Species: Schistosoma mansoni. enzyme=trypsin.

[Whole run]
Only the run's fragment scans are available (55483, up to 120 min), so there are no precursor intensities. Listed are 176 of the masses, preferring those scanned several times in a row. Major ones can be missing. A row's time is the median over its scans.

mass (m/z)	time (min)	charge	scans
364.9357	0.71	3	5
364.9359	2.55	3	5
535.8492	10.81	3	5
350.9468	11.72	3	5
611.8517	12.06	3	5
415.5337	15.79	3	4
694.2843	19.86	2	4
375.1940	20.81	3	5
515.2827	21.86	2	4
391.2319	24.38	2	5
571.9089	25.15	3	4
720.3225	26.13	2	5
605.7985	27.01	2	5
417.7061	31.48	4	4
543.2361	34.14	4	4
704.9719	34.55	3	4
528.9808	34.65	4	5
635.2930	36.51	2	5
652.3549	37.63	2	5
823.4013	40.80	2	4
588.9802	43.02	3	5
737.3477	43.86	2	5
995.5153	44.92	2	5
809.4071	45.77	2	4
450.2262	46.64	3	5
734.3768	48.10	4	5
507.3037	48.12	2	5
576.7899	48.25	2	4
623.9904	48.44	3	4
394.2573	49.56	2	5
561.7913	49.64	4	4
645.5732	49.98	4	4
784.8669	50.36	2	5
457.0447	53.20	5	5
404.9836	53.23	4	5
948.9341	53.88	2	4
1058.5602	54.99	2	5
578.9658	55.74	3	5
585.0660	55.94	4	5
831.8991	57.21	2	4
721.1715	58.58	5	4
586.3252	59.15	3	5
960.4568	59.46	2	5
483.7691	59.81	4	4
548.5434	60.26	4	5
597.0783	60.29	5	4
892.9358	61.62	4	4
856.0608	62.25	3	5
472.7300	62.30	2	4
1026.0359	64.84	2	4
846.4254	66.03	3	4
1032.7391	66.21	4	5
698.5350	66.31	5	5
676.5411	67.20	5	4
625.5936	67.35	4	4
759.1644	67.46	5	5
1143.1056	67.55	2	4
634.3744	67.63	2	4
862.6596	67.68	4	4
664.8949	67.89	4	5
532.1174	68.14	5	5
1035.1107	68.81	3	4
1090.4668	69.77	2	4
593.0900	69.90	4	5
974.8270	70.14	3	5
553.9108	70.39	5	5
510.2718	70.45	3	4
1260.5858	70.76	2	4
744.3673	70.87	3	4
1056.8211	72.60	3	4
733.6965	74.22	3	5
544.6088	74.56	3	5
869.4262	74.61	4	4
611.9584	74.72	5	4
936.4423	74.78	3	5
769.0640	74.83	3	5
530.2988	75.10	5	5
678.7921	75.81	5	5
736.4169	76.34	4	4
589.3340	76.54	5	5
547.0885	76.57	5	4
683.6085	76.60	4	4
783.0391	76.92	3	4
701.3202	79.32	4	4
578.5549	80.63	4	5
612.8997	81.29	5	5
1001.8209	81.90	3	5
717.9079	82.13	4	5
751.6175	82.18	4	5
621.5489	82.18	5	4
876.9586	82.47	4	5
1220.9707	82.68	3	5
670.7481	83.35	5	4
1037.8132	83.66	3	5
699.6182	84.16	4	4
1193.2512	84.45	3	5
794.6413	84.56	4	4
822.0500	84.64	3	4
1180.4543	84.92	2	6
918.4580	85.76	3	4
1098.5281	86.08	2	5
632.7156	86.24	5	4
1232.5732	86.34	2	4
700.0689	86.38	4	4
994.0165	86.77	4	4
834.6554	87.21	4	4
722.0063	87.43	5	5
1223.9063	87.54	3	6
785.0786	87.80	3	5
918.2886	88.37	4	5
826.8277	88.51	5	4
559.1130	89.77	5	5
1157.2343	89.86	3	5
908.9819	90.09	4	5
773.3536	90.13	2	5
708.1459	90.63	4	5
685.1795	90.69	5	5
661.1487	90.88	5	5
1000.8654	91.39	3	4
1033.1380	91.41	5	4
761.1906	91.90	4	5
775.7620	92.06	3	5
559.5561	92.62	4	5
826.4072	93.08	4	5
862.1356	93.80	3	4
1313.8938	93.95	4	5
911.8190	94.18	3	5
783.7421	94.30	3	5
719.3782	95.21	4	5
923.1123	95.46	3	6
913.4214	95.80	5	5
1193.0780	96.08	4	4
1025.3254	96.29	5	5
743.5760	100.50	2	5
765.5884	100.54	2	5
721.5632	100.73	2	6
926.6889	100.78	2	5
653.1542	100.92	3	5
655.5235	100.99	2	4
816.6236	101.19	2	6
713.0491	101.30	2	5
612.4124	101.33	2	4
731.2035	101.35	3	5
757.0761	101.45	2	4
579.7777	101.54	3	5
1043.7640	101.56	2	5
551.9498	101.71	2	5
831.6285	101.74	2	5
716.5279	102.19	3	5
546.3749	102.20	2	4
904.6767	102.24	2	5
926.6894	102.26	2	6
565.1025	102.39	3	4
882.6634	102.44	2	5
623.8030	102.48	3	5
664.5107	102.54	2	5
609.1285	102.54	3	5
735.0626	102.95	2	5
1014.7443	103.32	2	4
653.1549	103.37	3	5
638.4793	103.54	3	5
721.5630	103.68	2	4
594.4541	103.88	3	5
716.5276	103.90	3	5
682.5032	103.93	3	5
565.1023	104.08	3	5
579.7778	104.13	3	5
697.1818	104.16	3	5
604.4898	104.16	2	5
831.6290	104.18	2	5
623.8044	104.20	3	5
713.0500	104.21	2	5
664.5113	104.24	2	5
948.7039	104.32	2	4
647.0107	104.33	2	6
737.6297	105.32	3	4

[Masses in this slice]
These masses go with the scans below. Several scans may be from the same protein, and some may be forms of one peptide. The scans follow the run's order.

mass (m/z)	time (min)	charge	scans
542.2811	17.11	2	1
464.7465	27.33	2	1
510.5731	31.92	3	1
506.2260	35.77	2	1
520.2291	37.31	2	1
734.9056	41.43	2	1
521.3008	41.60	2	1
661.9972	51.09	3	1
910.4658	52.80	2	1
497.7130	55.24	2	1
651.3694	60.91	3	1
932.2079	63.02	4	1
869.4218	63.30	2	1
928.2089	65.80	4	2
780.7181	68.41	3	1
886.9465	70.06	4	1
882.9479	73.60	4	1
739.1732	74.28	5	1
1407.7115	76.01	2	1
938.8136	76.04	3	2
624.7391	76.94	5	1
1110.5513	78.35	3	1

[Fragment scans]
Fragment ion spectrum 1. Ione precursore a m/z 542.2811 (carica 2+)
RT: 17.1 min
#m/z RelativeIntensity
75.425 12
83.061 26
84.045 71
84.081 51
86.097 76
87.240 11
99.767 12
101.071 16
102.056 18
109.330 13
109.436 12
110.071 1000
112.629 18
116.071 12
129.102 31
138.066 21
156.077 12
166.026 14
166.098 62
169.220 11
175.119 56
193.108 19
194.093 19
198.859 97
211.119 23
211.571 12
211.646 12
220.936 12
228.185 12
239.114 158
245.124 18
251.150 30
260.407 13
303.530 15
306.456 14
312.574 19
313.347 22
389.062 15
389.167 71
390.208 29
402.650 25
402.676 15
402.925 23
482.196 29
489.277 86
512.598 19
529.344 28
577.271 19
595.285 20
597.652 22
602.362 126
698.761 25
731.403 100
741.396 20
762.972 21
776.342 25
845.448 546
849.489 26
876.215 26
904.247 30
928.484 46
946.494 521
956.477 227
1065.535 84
What each peak is:
175.119  y1
390.208  y3
489.277  y4
602.362  y5
731.403  y6
845.448  y7
946.494  y8
239.114  b2
482.196  b4
595.285  b5
245.124  y2-17
928.484  y8-18
577.271  b5-18
211.119  a2
84.045  immonium E-18
86.097  immonium L/I
101.071  immonium Q
102.056  immonium E
110.071  immonium H
Ranked matches:
1. HTNEIVQSR - secure

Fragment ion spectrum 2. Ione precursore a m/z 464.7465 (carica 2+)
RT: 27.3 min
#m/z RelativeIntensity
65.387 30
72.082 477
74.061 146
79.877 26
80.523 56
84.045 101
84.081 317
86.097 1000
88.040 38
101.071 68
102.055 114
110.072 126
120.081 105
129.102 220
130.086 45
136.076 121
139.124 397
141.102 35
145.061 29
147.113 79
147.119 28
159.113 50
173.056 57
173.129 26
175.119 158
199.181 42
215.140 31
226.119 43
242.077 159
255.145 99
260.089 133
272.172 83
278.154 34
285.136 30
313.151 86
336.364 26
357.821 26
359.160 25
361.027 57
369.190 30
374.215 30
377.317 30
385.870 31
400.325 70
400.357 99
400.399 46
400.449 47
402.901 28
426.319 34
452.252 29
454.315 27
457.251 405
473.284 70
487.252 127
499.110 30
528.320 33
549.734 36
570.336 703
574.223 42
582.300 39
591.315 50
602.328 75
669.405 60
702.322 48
What each peak is:
175.119  y1
272.172  y2
457.251  y4
570.336  y5
669.405  y6
173.056  b2
260.089  b3
359.160  b4
255.145  y2-17
369.190  y3-17
242.077  b3-18
88.040  a1
145.061  a2
72.082  immonium V
86.097  immonium L/I
Ranked matches:
1. DGSVLANPR - secure

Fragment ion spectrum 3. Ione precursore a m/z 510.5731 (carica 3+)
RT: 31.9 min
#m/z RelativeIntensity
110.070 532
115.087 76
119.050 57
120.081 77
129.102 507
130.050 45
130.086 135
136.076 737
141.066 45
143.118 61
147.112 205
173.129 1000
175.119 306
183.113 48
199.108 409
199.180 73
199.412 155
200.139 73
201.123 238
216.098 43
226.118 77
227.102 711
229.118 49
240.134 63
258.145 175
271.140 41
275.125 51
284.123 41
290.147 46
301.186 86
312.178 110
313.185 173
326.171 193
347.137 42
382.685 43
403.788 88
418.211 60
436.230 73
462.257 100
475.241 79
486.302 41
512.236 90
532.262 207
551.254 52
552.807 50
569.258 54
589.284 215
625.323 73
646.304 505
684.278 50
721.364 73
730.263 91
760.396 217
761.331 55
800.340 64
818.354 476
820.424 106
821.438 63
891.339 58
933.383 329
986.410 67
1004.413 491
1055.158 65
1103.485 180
What each peak is:
175.119  y1
312.178  y2
475.241  y3
532.262  y4
589.284  y5
646.304  y6
761.331  y7
818.354  y8
933.383  y9
1004.413  y10
1103.485  y11
201.123  b2
800.340  y8-18
986.410  y10-18
183.113  b2-18
173.129  a2
199.108  int(PE-28)
227.102  int(PE)
229.118  int(EV)
326.171  int(PEV)
512.236  int(PEVAD)
569.258  int(PEVADG)
110.070  immonium H
136.076  immonium Y
Ranked matches:
1. SLPEVADGDGGGYHR - secure

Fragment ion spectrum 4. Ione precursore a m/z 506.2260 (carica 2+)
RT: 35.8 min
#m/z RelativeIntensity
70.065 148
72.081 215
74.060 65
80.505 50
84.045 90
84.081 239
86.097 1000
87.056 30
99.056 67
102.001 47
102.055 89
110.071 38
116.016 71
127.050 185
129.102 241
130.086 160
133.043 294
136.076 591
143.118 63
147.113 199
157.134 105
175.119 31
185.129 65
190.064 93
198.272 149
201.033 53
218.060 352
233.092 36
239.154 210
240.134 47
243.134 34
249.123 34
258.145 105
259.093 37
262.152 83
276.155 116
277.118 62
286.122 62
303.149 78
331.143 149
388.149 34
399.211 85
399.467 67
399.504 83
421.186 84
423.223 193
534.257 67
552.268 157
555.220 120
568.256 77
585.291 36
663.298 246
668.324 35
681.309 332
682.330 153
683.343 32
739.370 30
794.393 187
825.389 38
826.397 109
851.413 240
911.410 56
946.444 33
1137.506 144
What each peak is:
147.113  y1
276.155  y2
423.223  y3
552.268  y4
681.309  y5
794.393  y6
851.413  y7
218.060  b2
331.143  b3
129.102  y1-18
130.086  y1-17
258.145  y2-18
534.257  y4-18
663.298  y5-18
133.043  a1
190.064  a2
303.149  a3
243.134  int(IE)
249.123  int(EF-28)
259.093  int(EE)
277.118  int(EF)
84.045  immonium E-18
84.081  immonium K-17
86.097  immonium L/I
102.055  immonium E
Ranked matches:
1. C[Carbamidomethyl]GIEEFEK - secure

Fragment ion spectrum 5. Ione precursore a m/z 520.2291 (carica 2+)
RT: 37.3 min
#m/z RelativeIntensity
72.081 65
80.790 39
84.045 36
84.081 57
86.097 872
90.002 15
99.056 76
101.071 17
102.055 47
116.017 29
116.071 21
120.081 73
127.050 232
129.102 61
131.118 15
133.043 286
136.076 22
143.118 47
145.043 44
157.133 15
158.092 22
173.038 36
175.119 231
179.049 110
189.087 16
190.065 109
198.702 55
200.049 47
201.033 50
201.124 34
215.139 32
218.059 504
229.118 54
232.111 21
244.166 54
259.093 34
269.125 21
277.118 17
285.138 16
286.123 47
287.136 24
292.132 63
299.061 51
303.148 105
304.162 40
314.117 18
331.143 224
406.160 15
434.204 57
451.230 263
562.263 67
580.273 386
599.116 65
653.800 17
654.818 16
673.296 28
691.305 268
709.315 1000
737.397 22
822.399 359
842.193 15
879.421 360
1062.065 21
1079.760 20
What each peak is:
175.119  y1
304.162  y2
451.230  y3
580.273  y4
709.315  y5
822.399  y6
879.421  y7
218.059  b2
331.143  b3
158.092  y1-17
287.136  y2-17
434.204  y3-17
562.263  y4-18
691.305  y5-18
200.049  b2-18
133.043  a1
190.065  a2
303.148  a3
259.093  int(EE)
277.118  int(EF)
406.160  int(EEF)
84.045  immonium E-18
86.097  immonium L/I
102.055  immonium E
120.081  immonium F
Ranked matches:
1. C[Carbamidomethyl]GIEEFER - secure

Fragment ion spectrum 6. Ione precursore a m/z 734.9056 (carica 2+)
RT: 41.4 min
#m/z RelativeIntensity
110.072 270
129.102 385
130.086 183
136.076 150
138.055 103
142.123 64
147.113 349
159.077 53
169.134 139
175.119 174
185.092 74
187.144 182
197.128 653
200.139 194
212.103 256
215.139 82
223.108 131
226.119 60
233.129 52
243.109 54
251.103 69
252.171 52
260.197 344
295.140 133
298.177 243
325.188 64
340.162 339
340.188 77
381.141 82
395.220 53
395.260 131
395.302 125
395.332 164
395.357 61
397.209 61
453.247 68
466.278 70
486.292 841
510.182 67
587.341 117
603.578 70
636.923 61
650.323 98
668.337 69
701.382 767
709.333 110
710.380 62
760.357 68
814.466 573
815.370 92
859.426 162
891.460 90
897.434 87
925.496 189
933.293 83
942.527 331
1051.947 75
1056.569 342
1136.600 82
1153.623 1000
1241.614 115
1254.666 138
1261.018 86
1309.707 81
What each peak is:
147.113  y1
260.197  y2
486.292  y4
587.341  y5
701.382  y6
814.466  y7
942.527  y8
1056.569  y9
1153.623  y10
1254.666  y11
215.139  b2
129.102  y1-18
130.086  y1-17
925.496  y8-17
1136.600  y10-17
197.128  b2-18
298.177  b3-18
187.144  a2
212.103  int(PN)
243.109  int(NQ)
340.162  int(PNQ)
340.188  int(PEL)
453.247  int(PNQI)
668.337  int(PNQINT)
Ranked matches:
1. ITTPNQINTPELK - secure

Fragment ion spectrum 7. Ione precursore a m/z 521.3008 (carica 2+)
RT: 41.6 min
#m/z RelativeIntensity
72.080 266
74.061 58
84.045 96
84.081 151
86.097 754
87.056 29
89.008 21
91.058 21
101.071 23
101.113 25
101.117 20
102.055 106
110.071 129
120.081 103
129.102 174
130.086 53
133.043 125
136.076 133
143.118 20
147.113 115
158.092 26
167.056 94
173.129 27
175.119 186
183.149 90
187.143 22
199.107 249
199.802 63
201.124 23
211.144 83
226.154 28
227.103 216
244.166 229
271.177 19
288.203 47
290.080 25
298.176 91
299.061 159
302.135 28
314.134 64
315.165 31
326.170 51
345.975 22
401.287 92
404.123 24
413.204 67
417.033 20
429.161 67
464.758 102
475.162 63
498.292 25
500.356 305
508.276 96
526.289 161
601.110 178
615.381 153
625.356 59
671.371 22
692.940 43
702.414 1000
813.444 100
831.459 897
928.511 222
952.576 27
What each peak is:
175.119  y1
288.203  y2
401.287  y3
500.356  y4
615.381  y5
702.414  y6
831.459  y7
928.511  y8
464.758  y8(2+)
211.144  b2
158.092  y1-17
271.177  y2-17
813.444  y7-18
183.149  a2
199.107  int(PE-28)
227.103  int(PE)
302.135  int(SDV)
314.134  int(PES)
429.161  int(PESD)
72.080  immonium V
84.045  immonium E-18
86.097  immonium L/I
102.055  immonium E
Ranked matches:
1. LPESDVIIR - secure

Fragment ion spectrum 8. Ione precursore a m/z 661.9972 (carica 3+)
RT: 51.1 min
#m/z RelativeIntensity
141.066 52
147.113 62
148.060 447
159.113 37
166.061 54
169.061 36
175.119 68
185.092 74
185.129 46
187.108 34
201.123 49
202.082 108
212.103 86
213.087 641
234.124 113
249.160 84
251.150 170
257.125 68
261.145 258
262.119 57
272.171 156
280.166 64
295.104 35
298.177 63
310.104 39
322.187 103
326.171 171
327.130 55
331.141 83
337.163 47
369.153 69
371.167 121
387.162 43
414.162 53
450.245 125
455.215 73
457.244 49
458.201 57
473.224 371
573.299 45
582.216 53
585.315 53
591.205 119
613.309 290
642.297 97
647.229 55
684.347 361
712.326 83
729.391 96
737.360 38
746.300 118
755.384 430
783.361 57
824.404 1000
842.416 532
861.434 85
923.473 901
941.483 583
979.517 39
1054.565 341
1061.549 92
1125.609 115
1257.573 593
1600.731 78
What each peak is:
148.060  y1
261.145  y2
473.224  y4
251.150  b2
322.187  b3
450.245  b4
613.309  b5
684.347  b6
755.384  b7
842.416  b8
941.483  b9
1054.565  b10
1125.609  b11
455.215  y4-18
824.404  b8-18
923.473  b9-18
585.315  a5
159.113  int(SV-28)
185.092  int(PD-28)
185.129  int(LA)
187.108  int(SV)
202.082  int(SN)
212.103  int(NP)
213.087  int(PD)
257.125  int(AGQ)
326.171  int(PDI)
327.130  int(NPD)
337.163  int(HAQ)
387.162  int(GQSN)
414.162  int(SNPD)
Ranked matches:
1. IHAQYAASVLAGQSNPDIE - secure

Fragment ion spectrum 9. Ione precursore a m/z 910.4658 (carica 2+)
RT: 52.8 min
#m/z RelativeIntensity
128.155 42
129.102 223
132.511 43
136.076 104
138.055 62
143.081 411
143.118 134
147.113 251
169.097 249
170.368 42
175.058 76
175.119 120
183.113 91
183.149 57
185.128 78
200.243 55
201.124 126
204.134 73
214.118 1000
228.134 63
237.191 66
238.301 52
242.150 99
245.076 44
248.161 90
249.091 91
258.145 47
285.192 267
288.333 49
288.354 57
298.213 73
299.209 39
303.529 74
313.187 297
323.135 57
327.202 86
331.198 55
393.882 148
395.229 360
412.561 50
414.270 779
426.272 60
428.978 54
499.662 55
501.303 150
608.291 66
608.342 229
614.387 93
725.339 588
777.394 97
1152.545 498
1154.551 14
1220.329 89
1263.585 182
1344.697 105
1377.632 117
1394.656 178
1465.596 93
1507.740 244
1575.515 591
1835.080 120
What each peak is:
147.113  y1
248.161  y2
395.229  y3
608.342  y5
1152.545  y10
1394.656  y12
1507.740  y13
143.081  b2
214.118  b3
313.187  b4
426.272  b5
129.102  y1-18
1263.585  y11-17
1377.632  y12-17
285.192  a4
242.150  int(AAV)
327.202  int(VLN)
Ranked matches:
1. AAAVLNQSDDNLNVFTK - secure

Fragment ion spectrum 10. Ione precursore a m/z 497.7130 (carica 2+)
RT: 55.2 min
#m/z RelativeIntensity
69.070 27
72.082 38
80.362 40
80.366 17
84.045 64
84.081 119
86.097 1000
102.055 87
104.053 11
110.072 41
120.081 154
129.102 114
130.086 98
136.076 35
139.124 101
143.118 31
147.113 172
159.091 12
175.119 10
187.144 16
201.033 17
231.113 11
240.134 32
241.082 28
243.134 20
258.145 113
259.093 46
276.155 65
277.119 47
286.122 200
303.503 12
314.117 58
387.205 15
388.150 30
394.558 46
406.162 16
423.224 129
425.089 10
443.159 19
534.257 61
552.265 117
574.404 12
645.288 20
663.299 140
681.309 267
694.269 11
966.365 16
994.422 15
Relative to scan 4, this peptide measures about 17.03 Da lighter. Shared peaks include scan 4's y1, y2, y3, y4 and y5. Shifted by that mass: that scan's b2 to 201.033, b3 to 314.117.
What each peak is:
147.113  y1
276.155  y2
423.224  y3
552.265  y4
681.309  y5
201.033  b2
314.117  b3
443.159  b4
129.102  y1-18
130.086  y1-17
258.145  y2-18
534.257  y4-18
663.299  y5-18
286.122  a3
994.422  parent
241.082  int(EE-18)
243.134  int(IE)
259.093  int(EE)
277.119  int(EF)
388.150  int(EEF-18)
406.162  int(EEF)
84.045  immonium E-18
84.081  immonium K-17
86.097  immonium L/I
102.055  immonium E
120.081  immonium F
Ranked matches:
1. C[Pyro-carbamidomethyl]GIEEFEK - favoured

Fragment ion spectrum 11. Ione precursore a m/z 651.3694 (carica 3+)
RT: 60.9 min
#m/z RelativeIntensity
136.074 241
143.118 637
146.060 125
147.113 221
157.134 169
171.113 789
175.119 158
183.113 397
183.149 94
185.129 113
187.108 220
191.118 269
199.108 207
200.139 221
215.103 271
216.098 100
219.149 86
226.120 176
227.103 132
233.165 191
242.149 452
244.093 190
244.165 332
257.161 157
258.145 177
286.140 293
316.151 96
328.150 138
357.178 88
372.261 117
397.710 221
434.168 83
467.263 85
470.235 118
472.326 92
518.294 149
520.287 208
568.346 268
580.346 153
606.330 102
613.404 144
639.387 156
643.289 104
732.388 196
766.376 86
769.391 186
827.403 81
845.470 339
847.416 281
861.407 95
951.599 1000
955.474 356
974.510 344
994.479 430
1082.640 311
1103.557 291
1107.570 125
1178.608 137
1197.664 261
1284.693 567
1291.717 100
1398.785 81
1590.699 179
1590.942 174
What each peak is:
147.113  y1
244.165  y2
372.261  y3
613.404  y5
951.599  y8
1082.640  y9
1197.664  y10
1284.693  y11
171.113  b2
242.149  b3
143.118  a2
286.140  int(AVD)
316.151  int(LSD)
357.178  int(AAVD)
467.263  int(PQLQ)
580.346  int(PQLQI)
Ranked matches:
1. VAAVDVLSDMPQLQIKPK - secure

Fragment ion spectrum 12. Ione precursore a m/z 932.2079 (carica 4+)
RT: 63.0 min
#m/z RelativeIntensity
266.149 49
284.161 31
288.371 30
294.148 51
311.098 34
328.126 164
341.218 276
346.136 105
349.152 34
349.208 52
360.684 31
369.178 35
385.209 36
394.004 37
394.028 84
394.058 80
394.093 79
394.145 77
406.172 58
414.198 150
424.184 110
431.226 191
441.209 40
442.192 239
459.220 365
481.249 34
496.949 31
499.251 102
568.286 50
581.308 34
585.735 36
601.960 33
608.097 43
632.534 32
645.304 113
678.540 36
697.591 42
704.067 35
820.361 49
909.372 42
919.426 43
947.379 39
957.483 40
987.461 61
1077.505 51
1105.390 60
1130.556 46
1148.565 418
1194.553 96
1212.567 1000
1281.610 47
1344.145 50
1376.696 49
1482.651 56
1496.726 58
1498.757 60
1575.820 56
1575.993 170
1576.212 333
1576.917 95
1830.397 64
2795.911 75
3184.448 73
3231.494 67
What each peak is:
294.148  y2
645.304  y5
987.461  y8
1212.567  y10
346.136  b4
459.220  b5
581.308  y5-64
1148.565  y10-64
1194.553  y10-18
328.126  b4-18
441.209  b5-18
442.192  b5-17
431.226  a5
266.149  int(PSV-18)
284.161  int(PSV)
385.209  int(PSVT)
499.251  int(PSVTN)
Ranked matches:
1. SGSNLPSVTNPDGLREDTIFVSNLPQNIDHDVM[Oxidation]K - uncertain

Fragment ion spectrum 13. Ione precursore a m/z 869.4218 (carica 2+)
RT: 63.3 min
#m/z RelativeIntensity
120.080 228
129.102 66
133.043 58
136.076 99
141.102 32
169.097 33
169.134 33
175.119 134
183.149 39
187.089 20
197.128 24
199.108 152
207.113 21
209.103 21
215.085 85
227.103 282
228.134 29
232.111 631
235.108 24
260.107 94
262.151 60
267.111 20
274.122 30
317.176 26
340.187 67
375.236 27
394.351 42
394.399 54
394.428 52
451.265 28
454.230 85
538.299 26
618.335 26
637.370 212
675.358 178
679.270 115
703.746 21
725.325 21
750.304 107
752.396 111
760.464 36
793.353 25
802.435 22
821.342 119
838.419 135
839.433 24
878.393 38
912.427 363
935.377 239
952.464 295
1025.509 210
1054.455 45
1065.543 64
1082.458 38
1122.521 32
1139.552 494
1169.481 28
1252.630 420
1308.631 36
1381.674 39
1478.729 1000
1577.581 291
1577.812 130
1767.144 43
What each peak is:
175.119  y1
451.265  y3
538.299  y4
637.370  y5
752.396  y6
912.427  y7
1025.509  y8
1139.552  y9
1252.630  y10
1381.674  y11
1478.729  y12
1577.812  y13
260.107  b2
1122.521  y9-17
133.043  a1
232.111  a2
169.134  int(VP-28)
197.128  int(VP)
199.108  int(PE-28)
227.103  int(PE)
228.134  int(IN)
274.122  int(LC[Carbamidomethyl])
340.187  int(PEI)
454.230  int(PEIN)
136.076  immonium Y
Ranked matches:
1. C[Carbamidomethyl]VPEINLC[Carbamidomethyl]DVSLYR - secure

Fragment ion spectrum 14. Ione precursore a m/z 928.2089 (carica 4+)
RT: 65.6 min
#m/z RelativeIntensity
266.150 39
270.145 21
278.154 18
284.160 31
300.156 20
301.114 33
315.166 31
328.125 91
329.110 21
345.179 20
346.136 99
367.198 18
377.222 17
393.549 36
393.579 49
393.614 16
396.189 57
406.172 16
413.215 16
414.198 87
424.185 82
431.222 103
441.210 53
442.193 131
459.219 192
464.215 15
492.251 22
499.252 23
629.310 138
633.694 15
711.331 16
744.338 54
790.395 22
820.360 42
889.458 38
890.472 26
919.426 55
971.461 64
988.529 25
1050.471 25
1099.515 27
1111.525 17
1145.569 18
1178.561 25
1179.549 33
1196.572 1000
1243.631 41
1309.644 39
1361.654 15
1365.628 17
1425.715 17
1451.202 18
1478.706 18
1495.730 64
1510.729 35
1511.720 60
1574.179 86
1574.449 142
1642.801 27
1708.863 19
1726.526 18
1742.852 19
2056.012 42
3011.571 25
What each peak is:
278.154  y2
377.222  y3
492.251  y4
629.310  y5
744.338  y6
971.461  y8
1099.515  y9
1196.572  y10
1309.644  y11
1510.729  y13
346.136  b4
459.219  b5
1178.561  y10-18
1179.549  y10-17
328.125  b4-18
329.110  b4-17
441.210  b5-18
442.193  b5-17
1478.706  b15-17
1361.654  b26-17(2+)
431.222  a5
266.150  int(PSV-18)
284.160  int(PSV)
315.166  int(SNL)
499.252  int(PSVTN)
1511.720  y13 isotope
Ranked matches:
1. SGSNLPSVTNPDGLREDTIFVSNLPQNIDHDVMK - probable

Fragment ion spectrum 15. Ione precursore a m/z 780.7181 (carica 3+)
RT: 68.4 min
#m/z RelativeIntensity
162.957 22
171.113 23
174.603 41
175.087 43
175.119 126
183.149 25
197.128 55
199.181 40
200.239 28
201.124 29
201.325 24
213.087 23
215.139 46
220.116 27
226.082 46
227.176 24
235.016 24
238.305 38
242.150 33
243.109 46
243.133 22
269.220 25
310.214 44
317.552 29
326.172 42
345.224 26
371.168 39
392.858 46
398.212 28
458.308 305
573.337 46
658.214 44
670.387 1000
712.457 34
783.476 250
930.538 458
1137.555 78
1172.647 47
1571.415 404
What each peak is:
175.119  y1
345.224  y3
458.308  y4
573.337  y5
670.387  y6
783.476  y7
930.538  y8
1172.647  y10
171.113  int(AV)
213.087  int(PD)
242.150  int(IQ)
243.109  int(QN)
326.172  int(IPD)
371.168  int(QNQ)
Ranked matches:
1. TN[Deamidated]GNTGM[Oxidation]SFIQNQFIPDLAVR - uncertain
2. TNGNTGM[Oxidation]SFIQNQFIPDLAVR with an M+1 precursor - outside chance
3. TNGN[Deamidated]TGM[Oxidation]SFIQNQFIPDLAVR - outside chance
The extra dalton could be deamidation or an isotope peak.

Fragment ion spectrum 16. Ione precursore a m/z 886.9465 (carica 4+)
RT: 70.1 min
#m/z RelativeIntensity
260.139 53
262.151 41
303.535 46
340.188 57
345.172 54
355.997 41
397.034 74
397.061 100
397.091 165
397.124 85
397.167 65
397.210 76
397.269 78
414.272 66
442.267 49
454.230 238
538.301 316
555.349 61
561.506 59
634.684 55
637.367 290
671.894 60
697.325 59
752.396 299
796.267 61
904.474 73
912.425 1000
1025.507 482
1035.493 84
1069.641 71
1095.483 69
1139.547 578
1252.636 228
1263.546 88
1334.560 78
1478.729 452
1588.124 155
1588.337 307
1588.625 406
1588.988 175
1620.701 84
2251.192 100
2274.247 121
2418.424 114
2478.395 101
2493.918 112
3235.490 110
Compared with scan 13, this peptide measures about 1806.93 Da heavier. The peaks in common include that scan's y4, y5, y6, y7, y8, y9, y10 and y12.
What each peak is:
538.301  y4
637.367  y5
752.396  y6
912.425  y7
1025.507  y8
1139.547  y9
1252.636  y10
1478.729  y12
442.267  b4
555.349  b5
1069.641  b10
904.474  b16(2+)
414.272  a4
340.188  int(PEI)
454.230  int(PEIN)
Ranked matches:
1. AKELITGISRPSYM[Oxidation]IMC[Carbamidomethyl]VPEINLC[Carbamidomethyl]DVSLYR - uncertain
2. AKELITGISRPSYMIM[Oxidation]C[Carbamidomethyl]VPEINLC[Carbamidomethyl]DVSLYR - outside chance
The site of the modification is ambiguous.

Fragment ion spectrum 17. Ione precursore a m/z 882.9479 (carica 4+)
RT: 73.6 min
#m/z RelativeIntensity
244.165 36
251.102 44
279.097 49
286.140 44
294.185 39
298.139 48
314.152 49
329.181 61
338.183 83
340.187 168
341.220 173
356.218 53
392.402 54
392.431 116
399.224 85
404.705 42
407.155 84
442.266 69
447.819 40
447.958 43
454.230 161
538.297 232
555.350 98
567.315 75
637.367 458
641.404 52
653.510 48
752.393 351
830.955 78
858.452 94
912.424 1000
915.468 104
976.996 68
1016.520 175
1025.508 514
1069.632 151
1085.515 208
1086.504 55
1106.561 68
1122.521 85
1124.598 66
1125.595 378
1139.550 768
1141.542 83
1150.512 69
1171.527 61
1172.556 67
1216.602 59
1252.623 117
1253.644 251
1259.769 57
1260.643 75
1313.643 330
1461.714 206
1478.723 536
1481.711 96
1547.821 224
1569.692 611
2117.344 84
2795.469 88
Against scan 13, the neutral mass is about 1790.93 Da heavier. The peaks in common include scan 13's y4, y5, y6, y7, y8, y9, y10 and y12.
What each peak is:
338.183  y2
538.297  y4
637.367  y5
752.393  y6
912.424  y7
1025.508  y8
1139.550  y9
1252.623  y10
1478.723  y12
329.181  b3
442.266  b4
555.350  b5
1069.632  b10
1547.821  b14
830.955  b15(2+)
1122.521  y9-17
1461.714  y12-17
251.102  int(SY)
340.187  int(PEI)
341.220  int(INL)
356.218  int(ELI)
454.230  int(PEIN)
567.315  int(PEINL)
Ranked matches:
1. AKELITGISRPSYMIMC[Carbamidomethyl]VPEINLC[Carbamidomethyl]DVSLYR - secure

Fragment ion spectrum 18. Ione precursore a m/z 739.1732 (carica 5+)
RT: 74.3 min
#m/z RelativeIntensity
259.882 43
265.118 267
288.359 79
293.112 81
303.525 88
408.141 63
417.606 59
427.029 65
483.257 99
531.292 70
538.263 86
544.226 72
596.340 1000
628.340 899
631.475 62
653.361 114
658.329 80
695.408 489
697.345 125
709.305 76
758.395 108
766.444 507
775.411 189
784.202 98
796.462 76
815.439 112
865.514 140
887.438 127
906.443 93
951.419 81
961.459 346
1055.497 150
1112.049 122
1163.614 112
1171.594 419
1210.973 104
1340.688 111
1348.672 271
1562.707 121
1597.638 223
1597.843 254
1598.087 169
What each peak is:
758.395  y6
887.438  y7
1348.672  y10
653.361  b7
766.444  b8
865.514  b9
Ranked matches:
1. GIPKGEALVTYEDPSC[Carbamidomethyl]VQSAIQWFKEHEFLGR - uncertain

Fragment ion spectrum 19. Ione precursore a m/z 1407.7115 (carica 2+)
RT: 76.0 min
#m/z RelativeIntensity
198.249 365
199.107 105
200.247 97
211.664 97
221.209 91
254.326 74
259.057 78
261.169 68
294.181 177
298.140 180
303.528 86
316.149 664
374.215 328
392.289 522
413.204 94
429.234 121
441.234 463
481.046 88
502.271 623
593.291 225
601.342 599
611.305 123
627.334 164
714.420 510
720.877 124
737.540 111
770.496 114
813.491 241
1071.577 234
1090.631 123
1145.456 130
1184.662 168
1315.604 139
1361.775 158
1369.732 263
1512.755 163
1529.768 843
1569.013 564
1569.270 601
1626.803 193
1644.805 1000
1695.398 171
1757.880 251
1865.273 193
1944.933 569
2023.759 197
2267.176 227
What each peak is:
374.215  y3
502.271  y4
601.342  y5
714.420  y6
813.491  y7
1071.577  y9
1184.662  y10
1369.732  y12
1529.768  y13
1644.805  y14
1757.880  y15
316.149  b3
429.234  b4
627.334  b6
1512.755  y13-17
1626.803  y14-18
298.140  b3-18
199.107  int(PT)
413.204  int(SDIP)
441.234  int(PTLE)
Ranked matches:
1. ISDIPTLESTIDC[Carbamidomethyl]GQIEEVIVQAQR - secure

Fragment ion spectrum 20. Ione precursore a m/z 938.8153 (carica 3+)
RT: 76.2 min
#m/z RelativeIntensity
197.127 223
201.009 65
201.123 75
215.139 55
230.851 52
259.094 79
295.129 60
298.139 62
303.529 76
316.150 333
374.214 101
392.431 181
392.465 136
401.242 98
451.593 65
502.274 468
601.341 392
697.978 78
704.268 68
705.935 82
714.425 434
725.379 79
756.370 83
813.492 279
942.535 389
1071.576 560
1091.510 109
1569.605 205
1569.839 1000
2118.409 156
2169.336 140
The same neutral mass as scan 19, at another charge and at about the same time. The peaks in common include scan 19's b3, y3, y4, y5, y6, y7 and y9.
What each peak is:
374.214  y3
502.274  y4
601.341  y5
714.425  y6
813.492  y7
942.535  y8
1071.576  y9
201.123  b2
316.150  b3
298.139  b3-18
197.127  int(TL-18)
215.139  int(TL)
259.094  int(EE)
Ranked matches:
1. ISDIPTLESTIDC[Carbamidomethyl]GQIEEVIVQAQR - probable

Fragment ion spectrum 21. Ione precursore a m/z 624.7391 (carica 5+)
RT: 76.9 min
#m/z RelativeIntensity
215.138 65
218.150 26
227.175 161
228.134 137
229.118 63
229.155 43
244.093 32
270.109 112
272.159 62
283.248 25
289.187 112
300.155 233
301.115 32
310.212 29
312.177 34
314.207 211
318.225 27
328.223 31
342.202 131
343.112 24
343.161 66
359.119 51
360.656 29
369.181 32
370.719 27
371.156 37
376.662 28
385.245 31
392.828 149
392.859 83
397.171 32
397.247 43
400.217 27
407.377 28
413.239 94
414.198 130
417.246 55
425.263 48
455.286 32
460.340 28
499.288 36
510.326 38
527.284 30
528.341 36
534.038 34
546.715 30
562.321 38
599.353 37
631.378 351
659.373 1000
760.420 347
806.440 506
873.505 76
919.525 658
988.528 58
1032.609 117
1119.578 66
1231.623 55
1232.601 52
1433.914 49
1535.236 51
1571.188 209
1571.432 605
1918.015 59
What each peak is:
312.177  y2
425.263  y3
562.321  y4
659.373  y5
806.440  y6
919.525  y7
1032.609  y8
228.134  b2
343.161  b3
414.198  b4
527.284  b5
1119.578  b10
397.171  b4-17
499.288  a5
227.175  int(LI)
229.118  int(DL)
270.109  int(GPD)
272.159  int(SLA)
300.155  int(DAI)
301.115  int(NDA)
342.202  int(DLI)
371.156  int(TGPD)
413.239  int(LADL)
455.286  int(DLIL)
Ranked matches:
1. INDAIKGPYFTGPDVSLADLILFPHLHR - probable
Looks chimeric with: SLLITINEDLETLQAAK, charge 3, m/z 624.68; its peaks: y2 218.150, y3 289.187, b3 314.207, y4 417.246, b5 528.341, y6 631.378, y7 760.420, y8 873.505, y9 988.528, y11 1231.623

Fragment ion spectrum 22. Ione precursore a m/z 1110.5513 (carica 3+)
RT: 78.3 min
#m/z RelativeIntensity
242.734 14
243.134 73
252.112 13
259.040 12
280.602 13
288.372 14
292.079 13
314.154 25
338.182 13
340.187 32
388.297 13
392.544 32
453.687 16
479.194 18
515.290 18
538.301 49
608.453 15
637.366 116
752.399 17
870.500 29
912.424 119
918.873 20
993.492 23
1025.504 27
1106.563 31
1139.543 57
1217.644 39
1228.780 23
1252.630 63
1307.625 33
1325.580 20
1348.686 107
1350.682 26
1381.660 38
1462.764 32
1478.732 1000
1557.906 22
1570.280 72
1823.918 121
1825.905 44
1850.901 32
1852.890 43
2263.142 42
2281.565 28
Relative to scan 17, the neutral mass is about 199.13 Da lighter. The peaks in common include scan 17's y4, y5, y6, y7, y8, y9, y10 and y12. Moved by the same mass: scan 17's b4 to 243.134 (b2 here), b10 to 870.500 (b8 here), b14 to 1348.686 (b12 here).
What each peak is:
338.182  y2
538.301  y4
637.366  y5
752.399  y6
912.424  y7
1025.504  y8
1139.543  y9
1252.630  y10
1381.660  y11
1478.732  y12
243.134  b2
870.500  b8
1217.644  b11
1348.686  b12
292.079  int(MC[Carbamidomethyl])
340.187  int(PEI)
479.194  int(PSYM)
Ranked matches:
1. ELITGISRPSYMIMC[Carbamidomethyl]VPEINLC[Carbamidomethyl]DVSLYR - secure

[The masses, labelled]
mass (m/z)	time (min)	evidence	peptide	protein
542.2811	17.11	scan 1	HTNEIVQSR	Putative f1 (G4V672)
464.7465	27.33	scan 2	DGSVLANPR	N(6)-L-threonylcarbamoyladenine synthase (G4V968)
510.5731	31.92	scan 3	SLPEVADGDGGGYHR	Putative dishevelled (A0A5K4EAQ4)
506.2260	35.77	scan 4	C[Carbamidomethyl]GIEEFEK	Glutathione transferase (G4M1D8)
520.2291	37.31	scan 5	C[Carbamidomethyl]GIEEFER	a variant or close relative of Glutathione transferase (G4M1D8)
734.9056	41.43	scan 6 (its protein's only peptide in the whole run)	ITTPNQINTPELK	ER membrane protein complex subunit 4 (G4VR33) (rests on one peptide)
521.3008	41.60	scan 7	LPESDVIIR	Glutathione transferase (G4M1D8)
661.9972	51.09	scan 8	IHAQYAASVLAGQSNPDIE	Glutathione transferase (G4M1D8)
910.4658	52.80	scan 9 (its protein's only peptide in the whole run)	AAAVLNQSDDNLNVFTK	Putative nuclear pore complex protein nup155 (A0A3Q0KSJ9) (rests on one peptide)
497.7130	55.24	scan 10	C[Pyro-carbamidomethyl]GIEEFEK (uncertain)	Glutathione transferase (G4M1D8), if the peptide is right
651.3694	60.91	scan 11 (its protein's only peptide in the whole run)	VAAVDVLSDMPQLQIKPK	WD_REPEATS_REGION domain-containing protein (A0A3Q0KR79) (rests on one peptide)
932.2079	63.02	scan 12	SGSNLPSVTNPDGLREDTIFVSNLPQNIDHDVM[Oxidation]K (uncertain)	Fusion; RNA binding protein, putative (G4LVS7), if the peptide is right
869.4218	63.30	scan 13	C[Carbamidomethyl]VPEINLC[Carbamidomethyl]DVSLYR	Glutathione transferase (G4M1D8)
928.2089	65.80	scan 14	SGSNLPSVTNPDGLREDTIFVSNLPQNIDHDVMK	Fusion; RNA binding protein, putative (G4LVS7)
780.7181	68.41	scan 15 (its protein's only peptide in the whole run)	TN[Deamidated]GNTGM[Oxidation]SFIQNQFIPDLAVR (uncertain)	Protein YIF1 (A0A3Q0KDC4) (rests on one peptide)
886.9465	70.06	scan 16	AKELITGISRPSYM[Oxidation]IMC[Carbamidomethyl]VPEINLC[Carbamidomethyl]DVSLYR (site uncertain)	Glutathione transferase (G4M1D8)
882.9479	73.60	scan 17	AKELITGISRPSYMIMC[Carbamidomethyl]VPEINLC[Carbamidomethyl]DVSLYR	Glutathione transferase (G4M1D8)
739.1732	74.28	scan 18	GIPKGEALVTYEDPSC[Carbamidomethyl]VQSAIQWFKEHEFLGR (uncertain)	Fusion; RNA binding protein, putative (G4LVS7), if the peptide is right
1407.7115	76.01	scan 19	ISDIPTLESTIDC[Carbamidomethyl]GQIEEVIVQAQR	Putative f1 (G4V672)
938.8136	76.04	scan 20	ISDIPTLESTIDC[Carbamidomethyl]GQIEEVIVQAQR	Putative f1 (G4V672)
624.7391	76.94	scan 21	INDAIKGPYFTGPDVSLADLILFPHLHR	Glutathione transferase (G4M1D8)
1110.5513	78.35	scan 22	ELITGISRPSYMIMC[Carbamidomethyl]VPEINLC[Carbamidomethyl]DVSLYR	Glutathione transferase (G4M1D8)

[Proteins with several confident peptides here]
- Scans 1, 19 and 20: 2 peptides of Putative f1 (G4V672). These scans cover residues 46-54 and 61-85 of its 115 residues.
- Scans 4, 5, 7, 8, 13, 16, 17, 21 and 22: 8 peptides of Glutathione transferase (G4M1D8) or of its close relatives. Scan 10 may belong here too.